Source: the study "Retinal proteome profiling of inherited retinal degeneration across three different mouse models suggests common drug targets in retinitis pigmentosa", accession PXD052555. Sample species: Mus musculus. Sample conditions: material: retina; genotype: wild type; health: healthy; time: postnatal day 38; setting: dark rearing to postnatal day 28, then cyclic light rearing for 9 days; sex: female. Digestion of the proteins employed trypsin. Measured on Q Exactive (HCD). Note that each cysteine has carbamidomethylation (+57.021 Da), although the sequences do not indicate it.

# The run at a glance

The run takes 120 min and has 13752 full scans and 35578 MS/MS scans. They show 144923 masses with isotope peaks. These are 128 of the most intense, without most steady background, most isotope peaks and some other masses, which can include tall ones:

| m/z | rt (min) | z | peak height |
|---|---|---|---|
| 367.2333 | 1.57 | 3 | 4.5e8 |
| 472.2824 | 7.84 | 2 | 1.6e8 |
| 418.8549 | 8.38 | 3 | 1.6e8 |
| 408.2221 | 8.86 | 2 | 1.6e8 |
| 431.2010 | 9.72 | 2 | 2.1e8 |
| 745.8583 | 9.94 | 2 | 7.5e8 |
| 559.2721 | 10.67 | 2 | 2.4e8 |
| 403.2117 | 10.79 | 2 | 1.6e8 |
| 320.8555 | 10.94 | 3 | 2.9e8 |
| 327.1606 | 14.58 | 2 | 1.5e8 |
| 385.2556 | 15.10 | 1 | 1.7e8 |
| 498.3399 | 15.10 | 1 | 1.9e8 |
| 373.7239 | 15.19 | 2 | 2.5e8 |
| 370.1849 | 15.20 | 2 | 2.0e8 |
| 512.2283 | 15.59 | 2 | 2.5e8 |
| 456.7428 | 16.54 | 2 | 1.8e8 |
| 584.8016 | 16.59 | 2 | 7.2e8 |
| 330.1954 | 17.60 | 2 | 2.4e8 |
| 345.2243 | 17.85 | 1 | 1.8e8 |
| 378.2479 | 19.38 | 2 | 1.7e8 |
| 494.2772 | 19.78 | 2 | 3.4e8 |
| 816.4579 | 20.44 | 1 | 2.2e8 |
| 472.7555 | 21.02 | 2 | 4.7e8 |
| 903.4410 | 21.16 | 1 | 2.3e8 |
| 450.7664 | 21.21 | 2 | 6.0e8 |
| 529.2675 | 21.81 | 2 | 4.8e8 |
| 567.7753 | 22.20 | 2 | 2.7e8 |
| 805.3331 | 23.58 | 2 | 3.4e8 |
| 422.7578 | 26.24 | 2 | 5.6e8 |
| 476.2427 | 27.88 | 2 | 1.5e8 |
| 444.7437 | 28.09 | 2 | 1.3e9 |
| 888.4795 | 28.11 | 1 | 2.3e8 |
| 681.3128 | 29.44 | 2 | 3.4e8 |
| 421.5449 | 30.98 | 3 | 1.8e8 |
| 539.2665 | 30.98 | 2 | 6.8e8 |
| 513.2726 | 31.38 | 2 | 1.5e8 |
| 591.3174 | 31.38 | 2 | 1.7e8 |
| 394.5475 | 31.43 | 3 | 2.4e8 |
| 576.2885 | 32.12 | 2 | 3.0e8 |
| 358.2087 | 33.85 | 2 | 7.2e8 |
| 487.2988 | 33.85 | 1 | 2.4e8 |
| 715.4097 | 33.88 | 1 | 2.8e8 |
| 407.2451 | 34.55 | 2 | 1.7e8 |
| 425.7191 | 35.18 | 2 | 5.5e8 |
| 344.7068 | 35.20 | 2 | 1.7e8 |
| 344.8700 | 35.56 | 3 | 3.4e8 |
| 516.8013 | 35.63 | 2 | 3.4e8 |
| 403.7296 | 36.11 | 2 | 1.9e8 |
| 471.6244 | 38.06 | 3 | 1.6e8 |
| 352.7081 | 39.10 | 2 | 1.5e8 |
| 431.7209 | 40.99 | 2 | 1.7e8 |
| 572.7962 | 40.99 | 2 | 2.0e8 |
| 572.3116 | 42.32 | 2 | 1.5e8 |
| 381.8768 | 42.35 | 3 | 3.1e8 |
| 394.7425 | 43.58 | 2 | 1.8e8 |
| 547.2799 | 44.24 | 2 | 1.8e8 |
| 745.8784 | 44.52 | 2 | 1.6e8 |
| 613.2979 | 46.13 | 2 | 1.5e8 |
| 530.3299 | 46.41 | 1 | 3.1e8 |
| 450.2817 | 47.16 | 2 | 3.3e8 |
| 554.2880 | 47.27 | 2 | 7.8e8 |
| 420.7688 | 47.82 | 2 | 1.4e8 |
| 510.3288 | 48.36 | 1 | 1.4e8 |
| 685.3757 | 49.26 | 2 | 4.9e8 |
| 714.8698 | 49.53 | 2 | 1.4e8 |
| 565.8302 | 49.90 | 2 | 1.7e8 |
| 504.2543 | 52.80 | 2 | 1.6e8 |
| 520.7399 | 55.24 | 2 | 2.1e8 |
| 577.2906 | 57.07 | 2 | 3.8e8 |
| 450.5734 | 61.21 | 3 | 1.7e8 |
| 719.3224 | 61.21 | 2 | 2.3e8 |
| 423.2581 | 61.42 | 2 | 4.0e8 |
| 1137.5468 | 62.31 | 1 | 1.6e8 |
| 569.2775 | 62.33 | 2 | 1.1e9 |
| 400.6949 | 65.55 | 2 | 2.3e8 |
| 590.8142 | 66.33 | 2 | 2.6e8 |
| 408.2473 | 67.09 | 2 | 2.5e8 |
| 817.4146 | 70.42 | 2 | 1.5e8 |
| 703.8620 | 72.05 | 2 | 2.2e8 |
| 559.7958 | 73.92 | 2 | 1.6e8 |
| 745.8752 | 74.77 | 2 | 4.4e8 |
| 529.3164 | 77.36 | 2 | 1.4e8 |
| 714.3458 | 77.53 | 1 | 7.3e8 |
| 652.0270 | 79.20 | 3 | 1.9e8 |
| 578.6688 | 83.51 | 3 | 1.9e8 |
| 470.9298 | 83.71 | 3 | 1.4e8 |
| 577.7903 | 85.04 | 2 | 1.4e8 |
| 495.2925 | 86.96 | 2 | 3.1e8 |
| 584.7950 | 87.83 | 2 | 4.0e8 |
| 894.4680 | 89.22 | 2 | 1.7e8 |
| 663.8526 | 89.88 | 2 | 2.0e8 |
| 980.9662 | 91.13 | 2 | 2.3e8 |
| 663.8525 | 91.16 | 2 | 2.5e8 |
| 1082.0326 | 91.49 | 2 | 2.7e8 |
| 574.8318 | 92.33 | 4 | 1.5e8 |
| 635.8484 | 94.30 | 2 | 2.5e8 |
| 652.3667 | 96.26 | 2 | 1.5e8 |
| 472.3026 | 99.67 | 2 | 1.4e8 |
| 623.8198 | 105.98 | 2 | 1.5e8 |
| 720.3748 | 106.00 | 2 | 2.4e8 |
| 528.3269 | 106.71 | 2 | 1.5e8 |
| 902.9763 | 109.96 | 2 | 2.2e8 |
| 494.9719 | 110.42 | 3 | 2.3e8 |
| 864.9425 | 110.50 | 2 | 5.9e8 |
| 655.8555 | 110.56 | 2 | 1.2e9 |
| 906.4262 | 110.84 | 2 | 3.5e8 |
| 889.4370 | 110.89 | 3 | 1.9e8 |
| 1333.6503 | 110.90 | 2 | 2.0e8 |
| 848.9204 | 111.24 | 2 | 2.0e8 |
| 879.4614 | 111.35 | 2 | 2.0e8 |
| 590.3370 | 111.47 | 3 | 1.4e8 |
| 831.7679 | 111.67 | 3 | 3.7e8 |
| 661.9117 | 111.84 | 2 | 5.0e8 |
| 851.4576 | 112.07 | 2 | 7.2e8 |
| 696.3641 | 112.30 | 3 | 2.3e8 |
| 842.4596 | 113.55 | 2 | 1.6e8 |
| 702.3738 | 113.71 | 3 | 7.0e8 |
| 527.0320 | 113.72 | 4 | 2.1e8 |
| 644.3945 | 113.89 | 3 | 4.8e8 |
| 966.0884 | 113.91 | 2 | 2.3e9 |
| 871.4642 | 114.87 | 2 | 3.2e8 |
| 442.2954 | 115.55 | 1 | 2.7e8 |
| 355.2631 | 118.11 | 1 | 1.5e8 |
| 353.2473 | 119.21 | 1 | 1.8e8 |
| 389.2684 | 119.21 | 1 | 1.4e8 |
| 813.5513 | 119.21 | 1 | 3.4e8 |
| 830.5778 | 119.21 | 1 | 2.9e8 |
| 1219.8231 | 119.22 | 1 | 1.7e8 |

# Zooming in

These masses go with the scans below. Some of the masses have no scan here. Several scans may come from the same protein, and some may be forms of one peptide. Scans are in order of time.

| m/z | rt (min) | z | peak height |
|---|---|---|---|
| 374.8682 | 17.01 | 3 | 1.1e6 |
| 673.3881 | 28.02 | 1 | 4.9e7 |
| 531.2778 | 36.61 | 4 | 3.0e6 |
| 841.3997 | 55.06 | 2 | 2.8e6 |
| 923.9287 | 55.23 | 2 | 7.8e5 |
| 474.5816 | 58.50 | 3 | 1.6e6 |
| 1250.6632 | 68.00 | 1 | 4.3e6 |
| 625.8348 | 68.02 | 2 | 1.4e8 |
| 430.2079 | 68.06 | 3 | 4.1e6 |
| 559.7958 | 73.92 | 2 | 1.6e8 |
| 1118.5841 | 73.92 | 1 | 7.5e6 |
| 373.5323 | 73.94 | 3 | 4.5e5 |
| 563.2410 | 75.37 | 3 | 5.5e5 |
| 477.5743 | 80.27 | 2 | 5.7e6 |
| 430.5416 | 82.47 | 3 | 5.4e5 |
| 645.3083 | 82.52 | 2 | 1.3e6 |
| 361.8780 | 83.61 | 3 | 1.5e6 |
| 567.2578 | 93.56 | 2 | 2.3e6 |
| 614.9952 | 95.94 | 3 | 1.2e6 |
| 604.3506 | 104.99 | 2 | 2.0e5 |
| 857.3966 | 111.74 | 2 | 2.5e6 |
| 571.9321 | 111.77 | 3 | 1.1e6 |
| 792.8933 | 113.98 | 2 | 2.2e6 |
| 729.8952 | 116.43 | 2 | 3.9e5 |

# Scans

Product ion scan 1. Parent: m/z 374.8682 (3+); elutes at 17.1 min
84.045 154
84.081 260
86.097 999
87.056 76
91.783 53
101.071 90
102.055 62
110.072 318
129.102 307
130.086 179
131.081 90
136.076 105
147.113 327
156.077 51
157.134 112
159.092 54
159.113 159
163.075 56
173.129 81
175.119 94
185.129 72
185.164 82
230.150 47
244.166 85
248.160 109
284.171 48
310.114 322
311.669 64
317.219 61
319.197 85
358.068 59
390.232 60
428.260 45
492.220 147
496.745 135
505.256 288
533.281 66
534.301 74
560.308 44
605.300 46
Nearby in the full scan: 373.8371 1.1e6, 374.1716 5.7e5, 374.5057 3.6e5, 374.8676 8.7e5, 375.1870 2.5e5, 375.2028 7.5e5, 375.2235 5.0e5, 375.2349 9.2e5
Top hit: LGRYDQAATK 99%
Source protein: Aryl-hydrocarbon-interacting protein-like 1 (Aipl1, Q924K1)
Interpreted peaks:
| m/z | ion |
|---|---|
| 147.113 | y1 |
| 248.160 | y2 |
| 319.197 | y3 |
| 390.232 | y4 |
| 505.256 | y9^2+ |
| 605.300 | b5 |
| 129.102 | y1-18 |
| 130.086 | y1-17 |
| 230.150 | y2-18 |
| 496.745 | y9-17^2+ |
| 492.220 | internal GRYD |
| 84.045 | imm(Q-17) |
| 84.081 | imm(K-17) |
| 86.097 | imm(L/I) |
| 101.071 | imm(Q) |
| 136.076 | imm(Y) |

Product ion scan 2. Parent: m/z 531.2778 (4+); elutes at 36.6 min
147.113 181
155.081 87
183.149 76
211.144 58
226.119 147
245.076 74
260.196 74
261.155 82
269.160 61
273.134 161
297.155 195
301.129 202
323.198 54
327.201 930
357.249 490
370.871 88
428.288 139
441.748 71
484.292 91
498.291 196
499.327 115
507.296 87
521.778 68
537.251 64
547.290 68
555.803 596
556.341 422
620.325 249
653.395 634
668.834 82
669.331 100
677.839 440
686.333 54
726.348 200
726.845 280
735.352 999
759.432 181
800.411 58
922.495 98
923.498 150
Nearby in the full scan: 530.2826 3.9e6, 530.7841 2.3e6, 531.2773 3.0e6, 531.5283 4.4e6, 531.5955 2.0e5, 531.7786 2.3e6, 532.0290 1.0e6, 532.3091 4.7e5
Top hit: RRKPDQTLDEDDPGAAPLK 98%
Source protein: Basigin (Bsg, P18572)
Interpreted peaks:
| m/z | ion |
|---|---|
| 147.113 | y1 |
| 260.196 | y2 |
| 357.249 | y3 |
| 428.288 | y4 |
| 499.327 | y5 |
| 556.341 | y6 |
| 261.155 | b6^3+ |
| 441.748 | b7^2+ |
| 498.291 | b8^2+ |
| 555.803 | b9^2+ |
| 370.871 | b9^3+ |
| 620.325 | b10^2+ |
| 677.839 | b11^2+ |
| 735.352 | b12^2+ |
| 547.290 | b9-17^2+ |
| 668.834 | b11-18^2+ |
| 669.331 | b11-17^2+ |
| 726.348 | b12-18^2+ |
| 726.845 | b12-17^2+ |
| 155.081 | internal PG |
| 183.149 | internal PL-28 |
| 211.144 | internal PL |
| 226.119 | internal PGA |
| 245.076 | internal DE |
| 297.155 | internal PGAA |
| 507.296 | internal PGAAPL |

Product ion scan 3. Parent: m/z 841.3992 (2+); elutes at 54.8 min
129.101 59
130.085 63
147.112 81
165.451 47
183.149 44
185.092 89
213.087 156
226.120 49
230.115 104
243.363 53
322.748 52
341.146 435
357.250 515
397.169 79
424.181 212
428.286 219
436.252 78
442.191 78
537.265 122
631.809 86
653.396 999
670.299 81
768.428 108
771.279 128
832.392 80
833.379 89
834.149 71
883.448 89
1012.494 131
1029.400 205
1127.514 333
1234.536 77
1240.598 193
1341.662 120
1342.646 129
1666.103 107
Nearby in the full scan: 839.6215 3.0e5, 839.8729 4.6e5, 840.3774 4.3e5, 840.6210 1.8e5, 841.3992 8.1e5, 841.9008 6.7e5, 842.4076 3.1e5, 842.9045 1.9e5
Against scan 2, the neutral mass is about 440.30 Da lighter. Shared peaks include that scan's y1, y3 and y4.
Top hit: PDQTLDEDDPGAAPLK 99%
Source protein: Basigin (Bsg, P18572)
Interpreted peaks:
| m/z | ion |
|---|---|
| 147.112 | y1 |
| 357.250 | y3 |
| 428.286 | y4 |
| 653.396 | y7 |
| 768.428 | y8 |
| 883.448 | y9 |
| 1012.494 | y10 |
| 1127.514 | y11 |
| 1240.598 | y12 |
| 1341.662 | y13 |
| 213.087 | b2 |
| 341.146 | b3 |
| 442.191 | b4 |
| 670.299 | b6 |
| 1029.400 | b9 |
| 129.101 | y1-18 |
| 130.085 | y1-17 |
| 424.181 | b4-18 |
| 537.265 | b5-18 |
| 185.092 | a2 |
| 832.392 | parent-18^2+ |
| 226.120 | internal PGA |
| 230.115 | internal QT |

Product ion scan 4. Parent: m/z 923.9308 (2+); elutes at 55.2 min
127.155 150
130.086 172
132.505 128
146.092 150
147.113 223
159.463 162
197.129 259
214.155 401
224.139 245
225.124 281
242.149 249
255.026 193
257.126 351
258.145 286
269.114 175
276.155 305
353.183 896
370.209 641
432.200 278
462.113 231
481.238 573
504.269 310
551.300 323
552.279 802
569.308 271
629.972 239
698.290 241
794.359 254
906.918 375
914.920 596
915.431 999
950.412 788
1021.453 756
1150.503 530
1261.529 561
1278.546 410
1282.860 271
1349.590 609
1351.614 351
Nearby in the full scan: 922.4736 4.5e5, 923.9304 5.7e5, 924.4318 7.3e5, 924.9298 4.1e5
Top hit: QLQQAQEAGMEEEVEK 99%
Source protein: Flap endonuclease 1 (Fen1, P39749)
Interpreted peaks:
| m/z | ion |
|---|---|
| 147.113 | y1 |
| 276.155 | y2 |
| 504.269 | y4 |
| 950.412 | y8 |
| 1021.453 | y9 |
| 1150.503 | y10 |
| 1278.546 | y11 |
| 1349.590 | y12 |
| 242.149 | b2 |
| 370.209 | b3 |
| 569.308 | b5 |
| 130.086 | y1-17 |
| 258.145 | y2-18 |
| 1261.529 | y11-17 |
| 794.359 | y14-18^2+ |
| 224.139 | b2-18 |
| 225.124 | b2-17 |
| 353.183 | b3-17 |
| 481.238 | b4-17 |
| 551.300 | b5-18 |
| 552.279 | b5-17 |
| 214.155 | a2 |
| 914.920 | parent-18^2+ |
| 915.431 | parent-17^2+ |
| 257.126 | internal QQ |

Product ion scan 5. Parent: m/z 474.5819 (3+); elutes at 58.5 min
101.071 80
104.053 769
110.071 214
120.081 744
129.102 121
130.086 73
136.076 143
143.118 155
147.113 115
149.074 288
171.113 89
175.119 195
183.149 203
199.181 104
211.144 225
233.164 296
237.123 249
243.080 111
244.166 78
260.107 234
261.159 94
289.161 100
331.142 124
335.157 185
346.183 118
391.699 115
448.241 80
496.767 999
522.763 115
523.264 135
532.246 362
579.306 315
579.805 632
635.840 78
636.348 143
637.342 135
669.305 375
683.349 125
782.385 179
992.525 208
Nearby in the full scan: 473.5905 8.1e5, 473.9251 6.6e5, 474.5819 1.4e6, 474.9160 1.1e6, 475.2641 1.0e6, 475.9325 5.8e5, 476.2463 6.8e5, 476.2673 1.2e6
Top hit: MQAVPLLHGEGNR 99%
Source protein: Aryl-hydrocarbon-interacting protein-like 1 (Aipl1, Q924K1)
Interpreted peaks:
| m/z | ion |
|---|---|
| 175.119 | y1 |
| 289.161 | y2 |
| 346.183 | y3 |
| 532.246 | y5 |
| 669.305 | y6 |
| 335.157 | y6^2+ |
| 782.385 | y7 |
| 391.699 | y7^2+ |
| 448.241 | y8^2+ |
| 992.525 | y9 |
| 496.767 | y9^2+ |
| 260.107 | b2 |
| 331.142 | b3 |
| 243.080 | b2-17 |
| 143.118 | internal AV-28 |
| 171.113 | internal AV |
| 183.149 | internal PL-28 |
| 211.144 | internal PL |
| 101.071 | imm(Q) |
| 104.053 | imm(M) |
| 110.071 | imm(H) |

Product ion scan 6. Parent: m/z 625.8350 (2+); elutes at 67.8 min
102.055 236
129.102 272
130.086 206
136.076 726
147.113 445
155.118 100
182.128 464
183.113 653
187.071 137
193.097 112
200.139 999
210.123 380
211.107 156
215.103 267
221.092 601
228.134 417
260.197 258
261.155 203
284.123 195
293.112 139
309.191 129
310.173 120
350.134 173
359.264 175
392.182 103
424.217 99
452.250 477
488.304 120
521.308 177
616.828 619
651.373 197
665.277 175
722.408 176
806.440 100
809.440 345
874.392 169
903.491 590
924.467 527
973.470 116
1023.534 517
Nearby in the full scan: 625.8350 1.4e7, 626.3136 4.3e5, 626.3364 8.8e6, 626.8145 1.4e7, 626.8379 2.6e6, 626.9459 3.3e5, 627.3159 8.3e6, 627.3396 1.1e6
Top hit: QVVDSAYEVIK 99%
Source protein: L-lactate dehydrogenase A chain (Ldha, P06151)
Interpreted peaks:
| m/z | ion |
|---|---|
| 147.113 | y1 |
| 260.197 | y2 |
| 359.264 | y3 |
| 488.304 | y4 |
| 651.373 | y5 |
| 722.408 | y6 |
| 809.440 | y7 |
| 924.467 | y8 |
| 1023.534 | y9 |
| 228.134 | b2 |
| 129.102 | y1-18 |
| 130.086 | y1-17 |
| 210.123 | b2-18 |
| 211.107 | b2-17 |
| 309.191 | b3-18 |
| 310.173 | b3-17 |
| 424.217 | b4-18 |
| 874.392 | b8-18 |
| 973.470 | b9-18 |
| 200.139 | a2 |
| 616.828 | parent-18^2+ |
| 215.103 | internal VD |
| 293.112 | internal YE |
| 392.182 | internal YEV |
| 102.055 | imm(E) |
| 136.076 | imm(Y) |

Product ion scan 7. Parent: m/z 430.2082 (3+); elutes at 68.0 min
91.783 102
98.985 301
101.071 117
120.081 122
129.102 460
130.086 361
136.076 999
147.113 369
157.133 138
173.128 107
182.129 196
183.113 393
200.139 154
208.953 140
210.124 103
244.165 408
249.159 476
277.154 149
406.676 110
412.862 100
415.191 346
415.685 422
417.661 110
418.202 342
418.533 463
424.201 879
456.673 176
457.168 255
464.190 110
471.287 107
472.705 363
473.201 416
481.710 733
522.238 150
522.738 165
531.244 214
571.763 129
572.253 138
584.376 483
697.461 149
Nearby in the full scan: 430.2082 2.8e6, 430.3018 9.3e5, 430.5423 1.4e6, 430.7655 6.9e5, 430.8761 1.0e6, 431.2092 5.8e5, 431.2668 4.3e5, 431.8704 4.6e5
Top hit: QVVDSAYEVIK and a calcium ion in place of two protons (+37.947 Da), position not fixed by the fragments 40%
Source protein: L-lactate dehydrogenase A chain (Ldha, P06151), if the peptide is right
Interpreted peaks:
| m/z | ion |
|---|---|
| 147.113 | y1 |
| 424.201 | y7^2+ |
| 481.710 | y8^2+ |
| 531.244 | y9^2+ |
| 129.102 | y1-18 |
| 130.086 | y1-17 |
| 415.191 | y7-18^2+ |
| 415.685 | y7-17^2+ |
| 472.705 | y8-18^2+ |
| 473.201 | y8-17^2+ |
| 522.238 | y9-18^2+ |
| 522.738 | y9-17^2+ |
| 571.763 | y10-18^2+ |
| 210.124 | b2-18 |
| 101.071 | a1 |
| 200.139 | a2 |
| 136.076 | imm(Y) |

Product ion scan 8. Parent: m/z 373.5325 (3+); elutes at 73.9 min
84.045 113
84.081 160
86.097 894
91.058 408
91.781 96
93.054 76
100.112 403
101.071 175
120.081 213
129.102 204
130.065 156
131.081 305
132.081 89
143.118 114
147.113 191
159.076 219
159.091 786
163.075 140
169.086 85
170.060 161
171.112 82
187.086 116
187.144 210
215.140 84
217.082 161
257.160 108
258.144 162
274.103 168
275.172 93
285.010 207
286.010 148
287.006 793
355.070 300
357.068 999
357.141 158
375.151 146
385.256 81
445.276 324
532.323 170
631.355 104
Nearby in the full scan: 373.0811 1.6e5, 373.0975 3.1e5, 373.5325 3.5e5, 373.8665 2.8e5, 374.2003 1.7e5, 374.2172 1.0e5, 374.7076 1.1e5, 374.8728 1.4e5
Top hit: SADTLWGIQK 99%
Source protein: L-lactate dehydrogenase A chain (Ldha, P06151)
Interpreted peaks:
| m/z | ion |
|---|---|
| 147.113 | y1 |
| 275.172 | y2 |
| 445.276 | y4 |
| 631.355 | y5 |
| 159.076 | b2 |
| 274.103 | b3 |
| 375.151 | b4 |
| 129.102 | y1-18 |
| 257.160 | y2-18 |
| 258.144 | y2-17 |
| 357.141 | b4-18 |
| 131.081 | a2 |
| 84.045 | imm(Q-17) |
| 84.081 | imm(K-17) |
| 86.097 | imm(L/I) |
| 101.071 | imm(Q) |
| 159.091 | imm(W) |

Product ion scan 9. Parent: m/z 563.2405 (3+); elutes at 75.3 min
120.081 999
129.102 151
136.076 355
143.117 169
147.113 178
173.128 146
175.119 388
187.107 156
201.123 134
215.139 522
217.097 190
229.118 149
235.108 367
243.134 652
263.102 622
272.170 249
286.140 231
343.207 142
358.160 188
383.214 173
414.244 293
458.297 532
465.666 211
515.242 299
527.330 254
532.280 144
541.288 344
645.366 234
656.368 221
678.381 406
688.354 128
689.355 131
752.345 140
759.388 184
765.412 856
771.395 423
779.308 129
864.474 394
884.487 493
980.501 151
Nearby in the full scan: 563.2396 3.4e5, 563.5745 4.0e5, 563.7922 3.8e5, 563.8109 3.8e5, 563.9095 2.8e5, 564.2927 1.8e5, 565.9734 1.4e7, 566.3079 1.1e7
Top hit: unassigned

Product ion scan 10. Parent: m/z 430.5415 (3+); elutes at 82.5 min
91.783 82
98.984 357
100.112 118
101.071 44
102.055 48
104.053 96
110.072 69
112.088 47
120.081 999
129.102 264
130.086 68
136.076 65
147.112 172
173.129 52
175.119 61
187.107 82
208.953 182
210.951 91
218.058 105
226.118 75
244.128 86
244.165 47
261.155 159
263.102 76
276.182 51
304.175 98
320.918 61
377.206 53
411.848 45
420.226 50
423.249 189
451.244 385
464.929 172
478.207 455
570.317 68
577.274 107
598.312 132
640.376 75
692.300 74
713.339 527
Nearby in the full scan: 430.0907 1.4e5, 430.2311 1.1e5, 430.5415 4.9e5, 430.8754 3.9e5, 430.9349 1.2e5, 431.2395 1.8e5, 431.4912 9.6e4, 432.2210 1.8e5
Top hit: RFFFDVGCNK 99%
Source protein: Transcriptional regulator protein Pur-beta (Purb, O35295)
Interpreted peaks:
| m/z | ion |
|---|---|
| 147.112 | y1 |
| 261.155 | y2 |
| 478.207 | y4 |
| 577.274 | y5 |
| 692.300 | y6 |
| 304.175 | b2 |
| 451.244 | b3 |
| 598.312 | b4 |
| 713.339 | b5 |
| 129.102 | y1-18 |
| 130.086 | y1-17 |
| 244.128 | y2-17 |
| 276.182 | a2 |
| 423.249 | a3 |
| 570.317 | a4 |
| 218.058 | internal GC |
| 263.102 | internal FD |
| 112.088 | imm(R-17) |
| 120.081 | imm(F) |

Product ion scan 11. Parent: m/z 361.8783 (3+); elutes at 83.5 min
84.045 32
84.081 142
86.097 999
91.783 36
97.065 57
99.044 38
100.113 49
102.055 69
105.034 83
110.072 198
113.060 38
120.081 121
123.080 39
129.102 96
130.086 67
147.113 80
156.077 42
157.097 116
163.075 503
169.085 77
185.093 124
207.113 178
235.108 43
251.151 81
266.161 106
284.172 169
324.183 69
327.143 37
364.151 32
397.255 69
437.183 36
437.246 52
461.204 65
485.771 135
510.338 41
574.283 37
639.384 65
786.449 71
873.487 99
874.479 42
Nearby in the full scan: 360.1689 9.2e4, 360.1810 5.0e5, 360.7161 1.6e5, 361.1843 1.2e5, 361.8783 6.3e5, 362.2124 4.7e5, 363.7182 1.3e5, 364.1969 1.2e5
Top hit: LPSFELLHK 99%
Source protein: DNA damage-binding protein 1 (Ddb1, Q3U1J4)
Interpreted peaks:
| m/z | ion |
|---|---|
| 147.113 | y1 |
| 284.172 | y2 |
| 397.255 | y3 |
| 510.338 | y4 |
| 639.384 | y5 |
| 786.449 | y6 |
| 873.487 | y7 |
| 437.246 | y7^2+ |
| 485.771 | y8^2+ |
| 324.183 | y8^3+ |
| 574.283 | b5 |
| 129.102 | y1-18 |
| 130.086 | y1-17 |
| 266.161 | y2-18 |
| 157.097 | internal PS-28 |
| 185.093 | internal PS |
| 207.113 | internal SF-28 |
| 235.108 | internal SF |
| 251.151 | internal LH |
| 364.151 | internal SFE |
| 461.204 | internal PSFE |
| 84.045 | imm(E-18) |
| 84.081 | imm(K-17) |
| 86.097 | imm(L/I) |
| 102.055 | imm(E) |
| 110.072 | imm(H) |
| 120.081 | imm(F) |

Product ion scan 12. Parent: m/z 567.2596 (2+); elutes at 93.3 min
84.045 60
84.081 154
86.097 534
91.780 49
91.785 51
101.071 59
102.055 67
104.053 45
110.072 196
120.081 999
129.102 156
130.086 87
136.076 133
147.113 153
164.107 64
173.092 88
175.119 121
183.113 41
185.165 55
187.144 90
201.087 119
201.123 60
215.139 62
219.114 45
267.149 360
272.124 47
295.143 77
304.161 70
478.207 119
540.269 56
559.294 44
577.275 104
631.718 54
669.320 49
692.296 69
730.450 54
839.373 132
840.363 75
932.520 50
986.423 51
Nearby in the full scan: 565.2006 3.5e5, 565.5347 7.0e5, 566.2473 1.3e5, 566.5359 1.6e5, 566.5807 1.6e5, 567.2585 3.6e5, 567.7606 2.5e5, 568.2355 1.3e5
Against scan 10, the neutral mass is about 156.10 Da lighter. Shared peaks include that scan's y1, y4, y5 and y6. Shifted by that mass: that scan's b3 to 295.143 (b2 here).
Top hit: FFFDVGCNK 99%
Source protein: Transcriptional regulator protein Pur-beta (Purb, O35295)
Interpreted peaks:
| m/z | ion |
|---|---|
| 147.113 | y1 |
| 478.207 | y4 |
| 577.275 | y5 |
| 692.296 | y6 |
| 839.373 | y7 |
| 295.143 | b2 |
| 129.102 | y1-18 |
| 130.086 | y1-17 |
| 267.149 | a2 |
| 272.124 | internal DVG |
| 84.081 | imm(K-17) |
| 120.081 | imm(F) |

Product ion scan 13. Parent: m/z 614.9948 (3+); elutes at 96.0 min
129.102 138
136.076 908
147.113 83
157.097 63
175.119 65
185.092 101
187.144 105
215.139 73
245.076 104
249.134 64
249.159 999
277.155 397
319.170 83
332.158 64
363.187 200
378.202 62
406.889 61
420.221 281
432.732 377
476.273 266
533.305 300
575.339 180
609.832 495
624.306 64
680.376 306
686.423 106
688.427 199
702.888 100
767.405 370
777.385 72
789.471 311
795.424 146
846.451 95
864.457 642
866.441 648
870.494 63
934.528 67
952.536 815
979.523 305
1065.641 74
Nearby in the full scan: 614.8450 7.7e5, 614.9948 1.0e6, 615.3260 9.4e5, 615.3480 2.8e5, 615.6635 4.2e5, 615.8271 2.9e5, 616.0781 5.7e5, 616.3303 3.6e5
Top hit: TILHGGTGELPSFITGSR 99%
Source protein: Aryl-hydrocarbon-interacting protein-like 1 (Aipl1, Q924K1)
Interpreted peaks:
| m/z | ion |
|---|---|
| 175.119 | y1 |
| 319.170 | y3 |
| 420.221 | y4 |
| 533.305 | y5 |
| 767.405 | y7 |
| 864.457 | y8 |
| 432.732 | y8^2+ |
| 215.139 | b2 |
| 680.376 | b7 |
| 866.441 | b9 |
| 979.523 | b10 |
| 846.451 | y8-18 |
| 187.144 | a2 |
| 332.158 | internal PSF |

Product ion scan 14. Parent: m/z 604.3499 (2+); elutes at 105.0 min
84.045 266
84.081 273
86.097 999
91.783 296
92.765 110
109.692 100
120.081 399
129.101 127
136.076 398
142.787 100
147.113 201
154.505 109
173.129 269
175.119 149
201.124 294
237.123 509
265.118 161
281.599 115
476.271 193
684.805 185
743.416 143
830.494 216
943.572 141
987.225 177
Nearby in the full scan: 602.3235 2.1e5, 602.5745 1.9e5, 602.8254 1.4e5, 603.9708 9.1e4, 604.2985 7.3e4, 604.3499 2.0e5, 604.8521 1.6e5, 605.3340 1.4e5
Top hit: TYIQLLISEK 90%
Source protein: Nuclear pore complex protein Nup107 (Nup107, Q8BH74)
Interpreted peaks:
| m/z | ion |
|---|---|
| 147.113 | y1 |
| 476.271 | y4 |
| 830.494 | y7 |
| 943.572 | y8 |
| 265.118 | b2 |
| 129.101 | y1-18 |
| 237.123 | a2 |
| 173.129 | internal IS-28 |
| 201.124 | internal IS |
| 84.045 | imm(E-18) |
| 84.081 | imm(K-17) |
| 86.097 | imm(L/I) |
| 136.076 | imm(Y) |

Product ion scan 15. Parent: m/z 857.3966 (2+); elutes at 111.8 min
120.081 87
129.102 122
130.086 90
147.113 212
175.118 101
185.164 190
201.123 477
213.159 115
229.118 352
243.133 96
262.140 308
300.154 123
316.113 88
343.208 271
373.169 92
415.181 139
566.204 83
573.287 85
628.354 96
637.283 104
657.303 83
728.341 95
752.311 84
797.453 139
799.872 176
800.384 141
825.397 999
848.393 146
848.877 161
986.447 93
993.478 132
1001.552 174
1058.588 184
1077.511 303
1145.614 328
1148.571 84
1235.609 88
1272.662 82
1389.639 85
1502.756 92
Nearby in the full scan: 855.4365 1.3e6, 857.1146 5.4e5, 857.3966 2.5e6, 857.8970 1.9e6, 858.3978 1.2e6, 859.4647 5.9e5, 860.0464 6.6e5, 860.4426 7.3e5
Top hit: DLADELALVDVM(ox)EDK with a sodium ion in place of a proton (+21.982 Da); the site is not settled 90%
Source protein: L-lactate dehydrogenase A chain (Ldha, P06151)
Interpreted peaks:
| m/z | ion |
|---|---|
| 147.113 | y1 |
| 262.140 | y2 |
| 637.283 | y5 |
| 986.447 | y8 |
| 799.872 | y14^2+ |
| 229.118 | b2 |
| 300.154 | b3 |
| 415.181 | b4 |
| 657.303 | b6 |
| 728.341 | b7 |
| 1077.511 | b10 |
| 129.102 | y1-18 |
| 130.086 | y1-17 |
| 373.169 | y3-18 |
| 573.287 | y5-64 |
| 993.478 | y9-64 |
| 1235.609 | y11-64 |
| 201.123 | a2 |
| 825.397 | parent-64^2+ |
| 848.393 | parent-18^2+ |
| 848.877 | parent-17^2+ |
| 185.164 | internal LV-28 |
| 213.159 | internal LV |
| 243.133 | internal EL |
| 316.113 | internal ADE |

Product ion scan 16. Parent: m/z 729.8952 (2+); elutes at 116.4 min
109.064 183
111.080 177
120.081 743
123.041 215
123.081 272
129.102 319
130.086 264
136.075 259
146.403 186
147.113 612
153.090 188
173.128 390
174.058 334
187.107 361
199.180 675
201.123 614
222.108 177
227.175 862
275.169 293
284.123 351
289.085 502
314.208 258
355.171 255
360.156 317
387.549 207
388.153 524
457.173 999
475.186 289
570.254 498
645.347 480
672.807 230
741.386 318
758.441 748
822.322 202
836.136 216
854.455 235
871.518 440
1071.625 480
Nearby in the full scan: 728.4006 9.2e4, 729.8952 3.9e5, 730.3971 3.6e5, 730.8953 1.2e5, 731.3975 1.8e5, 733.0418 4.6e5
Top hit: (ac)-MDVSLLLNVEGVK 99%
Source protein: Aryl-hydrocarbon-interacting protein-like 1 (Aipl1, Q924K1)
Interpreted peaks:
| m/z | ion |
|---|---|
| 147.113 | y1 |
| 645.347 | y6 |
| 758.441 | y7 |
| 871.518 | y8 |
| 1071.625 | y10 |
| 174.058 | b1 |
| 289.085 | b2 |
| 388.153 | b3 |
| 475.186 | b4 |
| 129.102 | y1-18 |
| 130.086 | y1-17 |
| 457.173 | b4-18 |
| 570.254 | b5-18 |
| 360.156 | a3 |
| 173.128 | internal SL-28 |
| 187.107 | internal VS |
| 199.180 | internal LL-28 |
| 201.123 | internal SL |
| 227.175 | internal LL |
| 314.208 | internal SLL |

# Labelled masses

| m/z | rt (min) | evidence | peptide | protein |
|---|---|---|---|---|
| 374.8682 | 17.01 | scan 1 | LGRYDQAATK | Aipl1 |
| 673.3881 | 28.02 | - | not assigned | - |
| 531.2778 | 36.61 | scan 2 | RRKPDQTLDEDDPGAAPLK | Bsg |
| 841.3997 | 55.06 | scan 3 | PDQTLDEDDPGAAPLK | Bsg |
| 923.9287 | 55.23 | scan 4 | QLQQAQEAGMEEEVEK | Fen1 |
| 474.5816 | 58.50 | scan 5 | MQAVPLLHGEGNR | Aipl1 |
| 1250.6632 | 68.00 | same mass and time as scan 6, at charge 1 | QVVDSAYEVIK | Ldha |
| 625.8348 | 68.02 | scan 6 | QVVDSAYEVIK | Ldha |
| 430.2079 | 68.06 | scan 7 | QVVDSAYEVIK with a calcium ion in place of two protons (+37.947 Da); the site is not settled (only a guess) | Ldha, if the peptide is right |
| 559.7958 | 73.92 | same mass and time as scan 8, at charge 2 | SADTLWGIQK | Ldha |
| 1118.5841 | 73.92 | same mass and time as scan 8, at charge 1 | SADTLWGIQK | Ldha |
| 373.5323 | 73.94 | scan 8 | SADTLWGIQK | Ldha |
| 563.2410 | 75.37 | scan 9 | not assigned | - |
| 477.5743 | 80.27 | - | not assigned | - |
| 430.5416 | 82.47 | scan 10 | RFFFDVGCNK | Purb |
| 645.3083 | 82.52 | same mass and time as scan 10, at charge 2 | RFFFDVGCNK | Purb |
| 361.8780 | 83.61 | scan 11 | LPSFELLHK | Ddb1 |
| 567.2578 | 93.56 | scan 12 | FFFDVGCNK | Purb |
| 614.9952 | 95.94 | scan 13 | TILHGGTGELPSFITGSR | Aipl1 |
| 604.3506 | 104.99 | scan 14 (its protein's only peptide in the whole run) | TYIQLLISEK | Nup107 (rests on one peptide) |
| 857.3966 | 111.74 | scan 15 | DLADELALVDVM(ox)EDK plus a sodium ion in place of a proton (+21.982 Da), site not determined | Ldha |
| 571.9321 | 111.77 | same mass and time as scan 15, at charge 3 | DLADELALVDVM(ox)EDK, carrying a sodium ion in place of a proton (+21.982 Da) at an undetermined site | Ldha |
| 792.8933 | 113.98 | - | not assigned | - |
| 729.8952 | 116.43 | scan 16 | (ac)-MDVSLLLNVEGVK | Aipl1 |

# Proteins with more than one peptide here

- Scans 1, 5, 13 and 16: 4 peptides of Aryl-hydrocarbon-interacting protein-like 1 (Aipl1, Q924K1). These scans cover residues 1-13, 15-32, 175-187 and 191-200 of its 328 residues.
- Scans 2 and 3: 2 peptides of Basigin (Bsg, P18572). These scans cover residues 352-370 of its 389 residues.
- Scans 6, 8 and 15: 3 peptides of L-lactate dehydrogenase A chain (Ldha, P06151). These scans cover residues 43-57, 233-243 and 319-328 of its 332 residues. Scan 7 may belong here too.
- Scans 10 and 12: 2 peptides of Transcriptional regulator protein Pur-beta (Purb, O35295). These scans cover residues 243-252 of its 324 residues.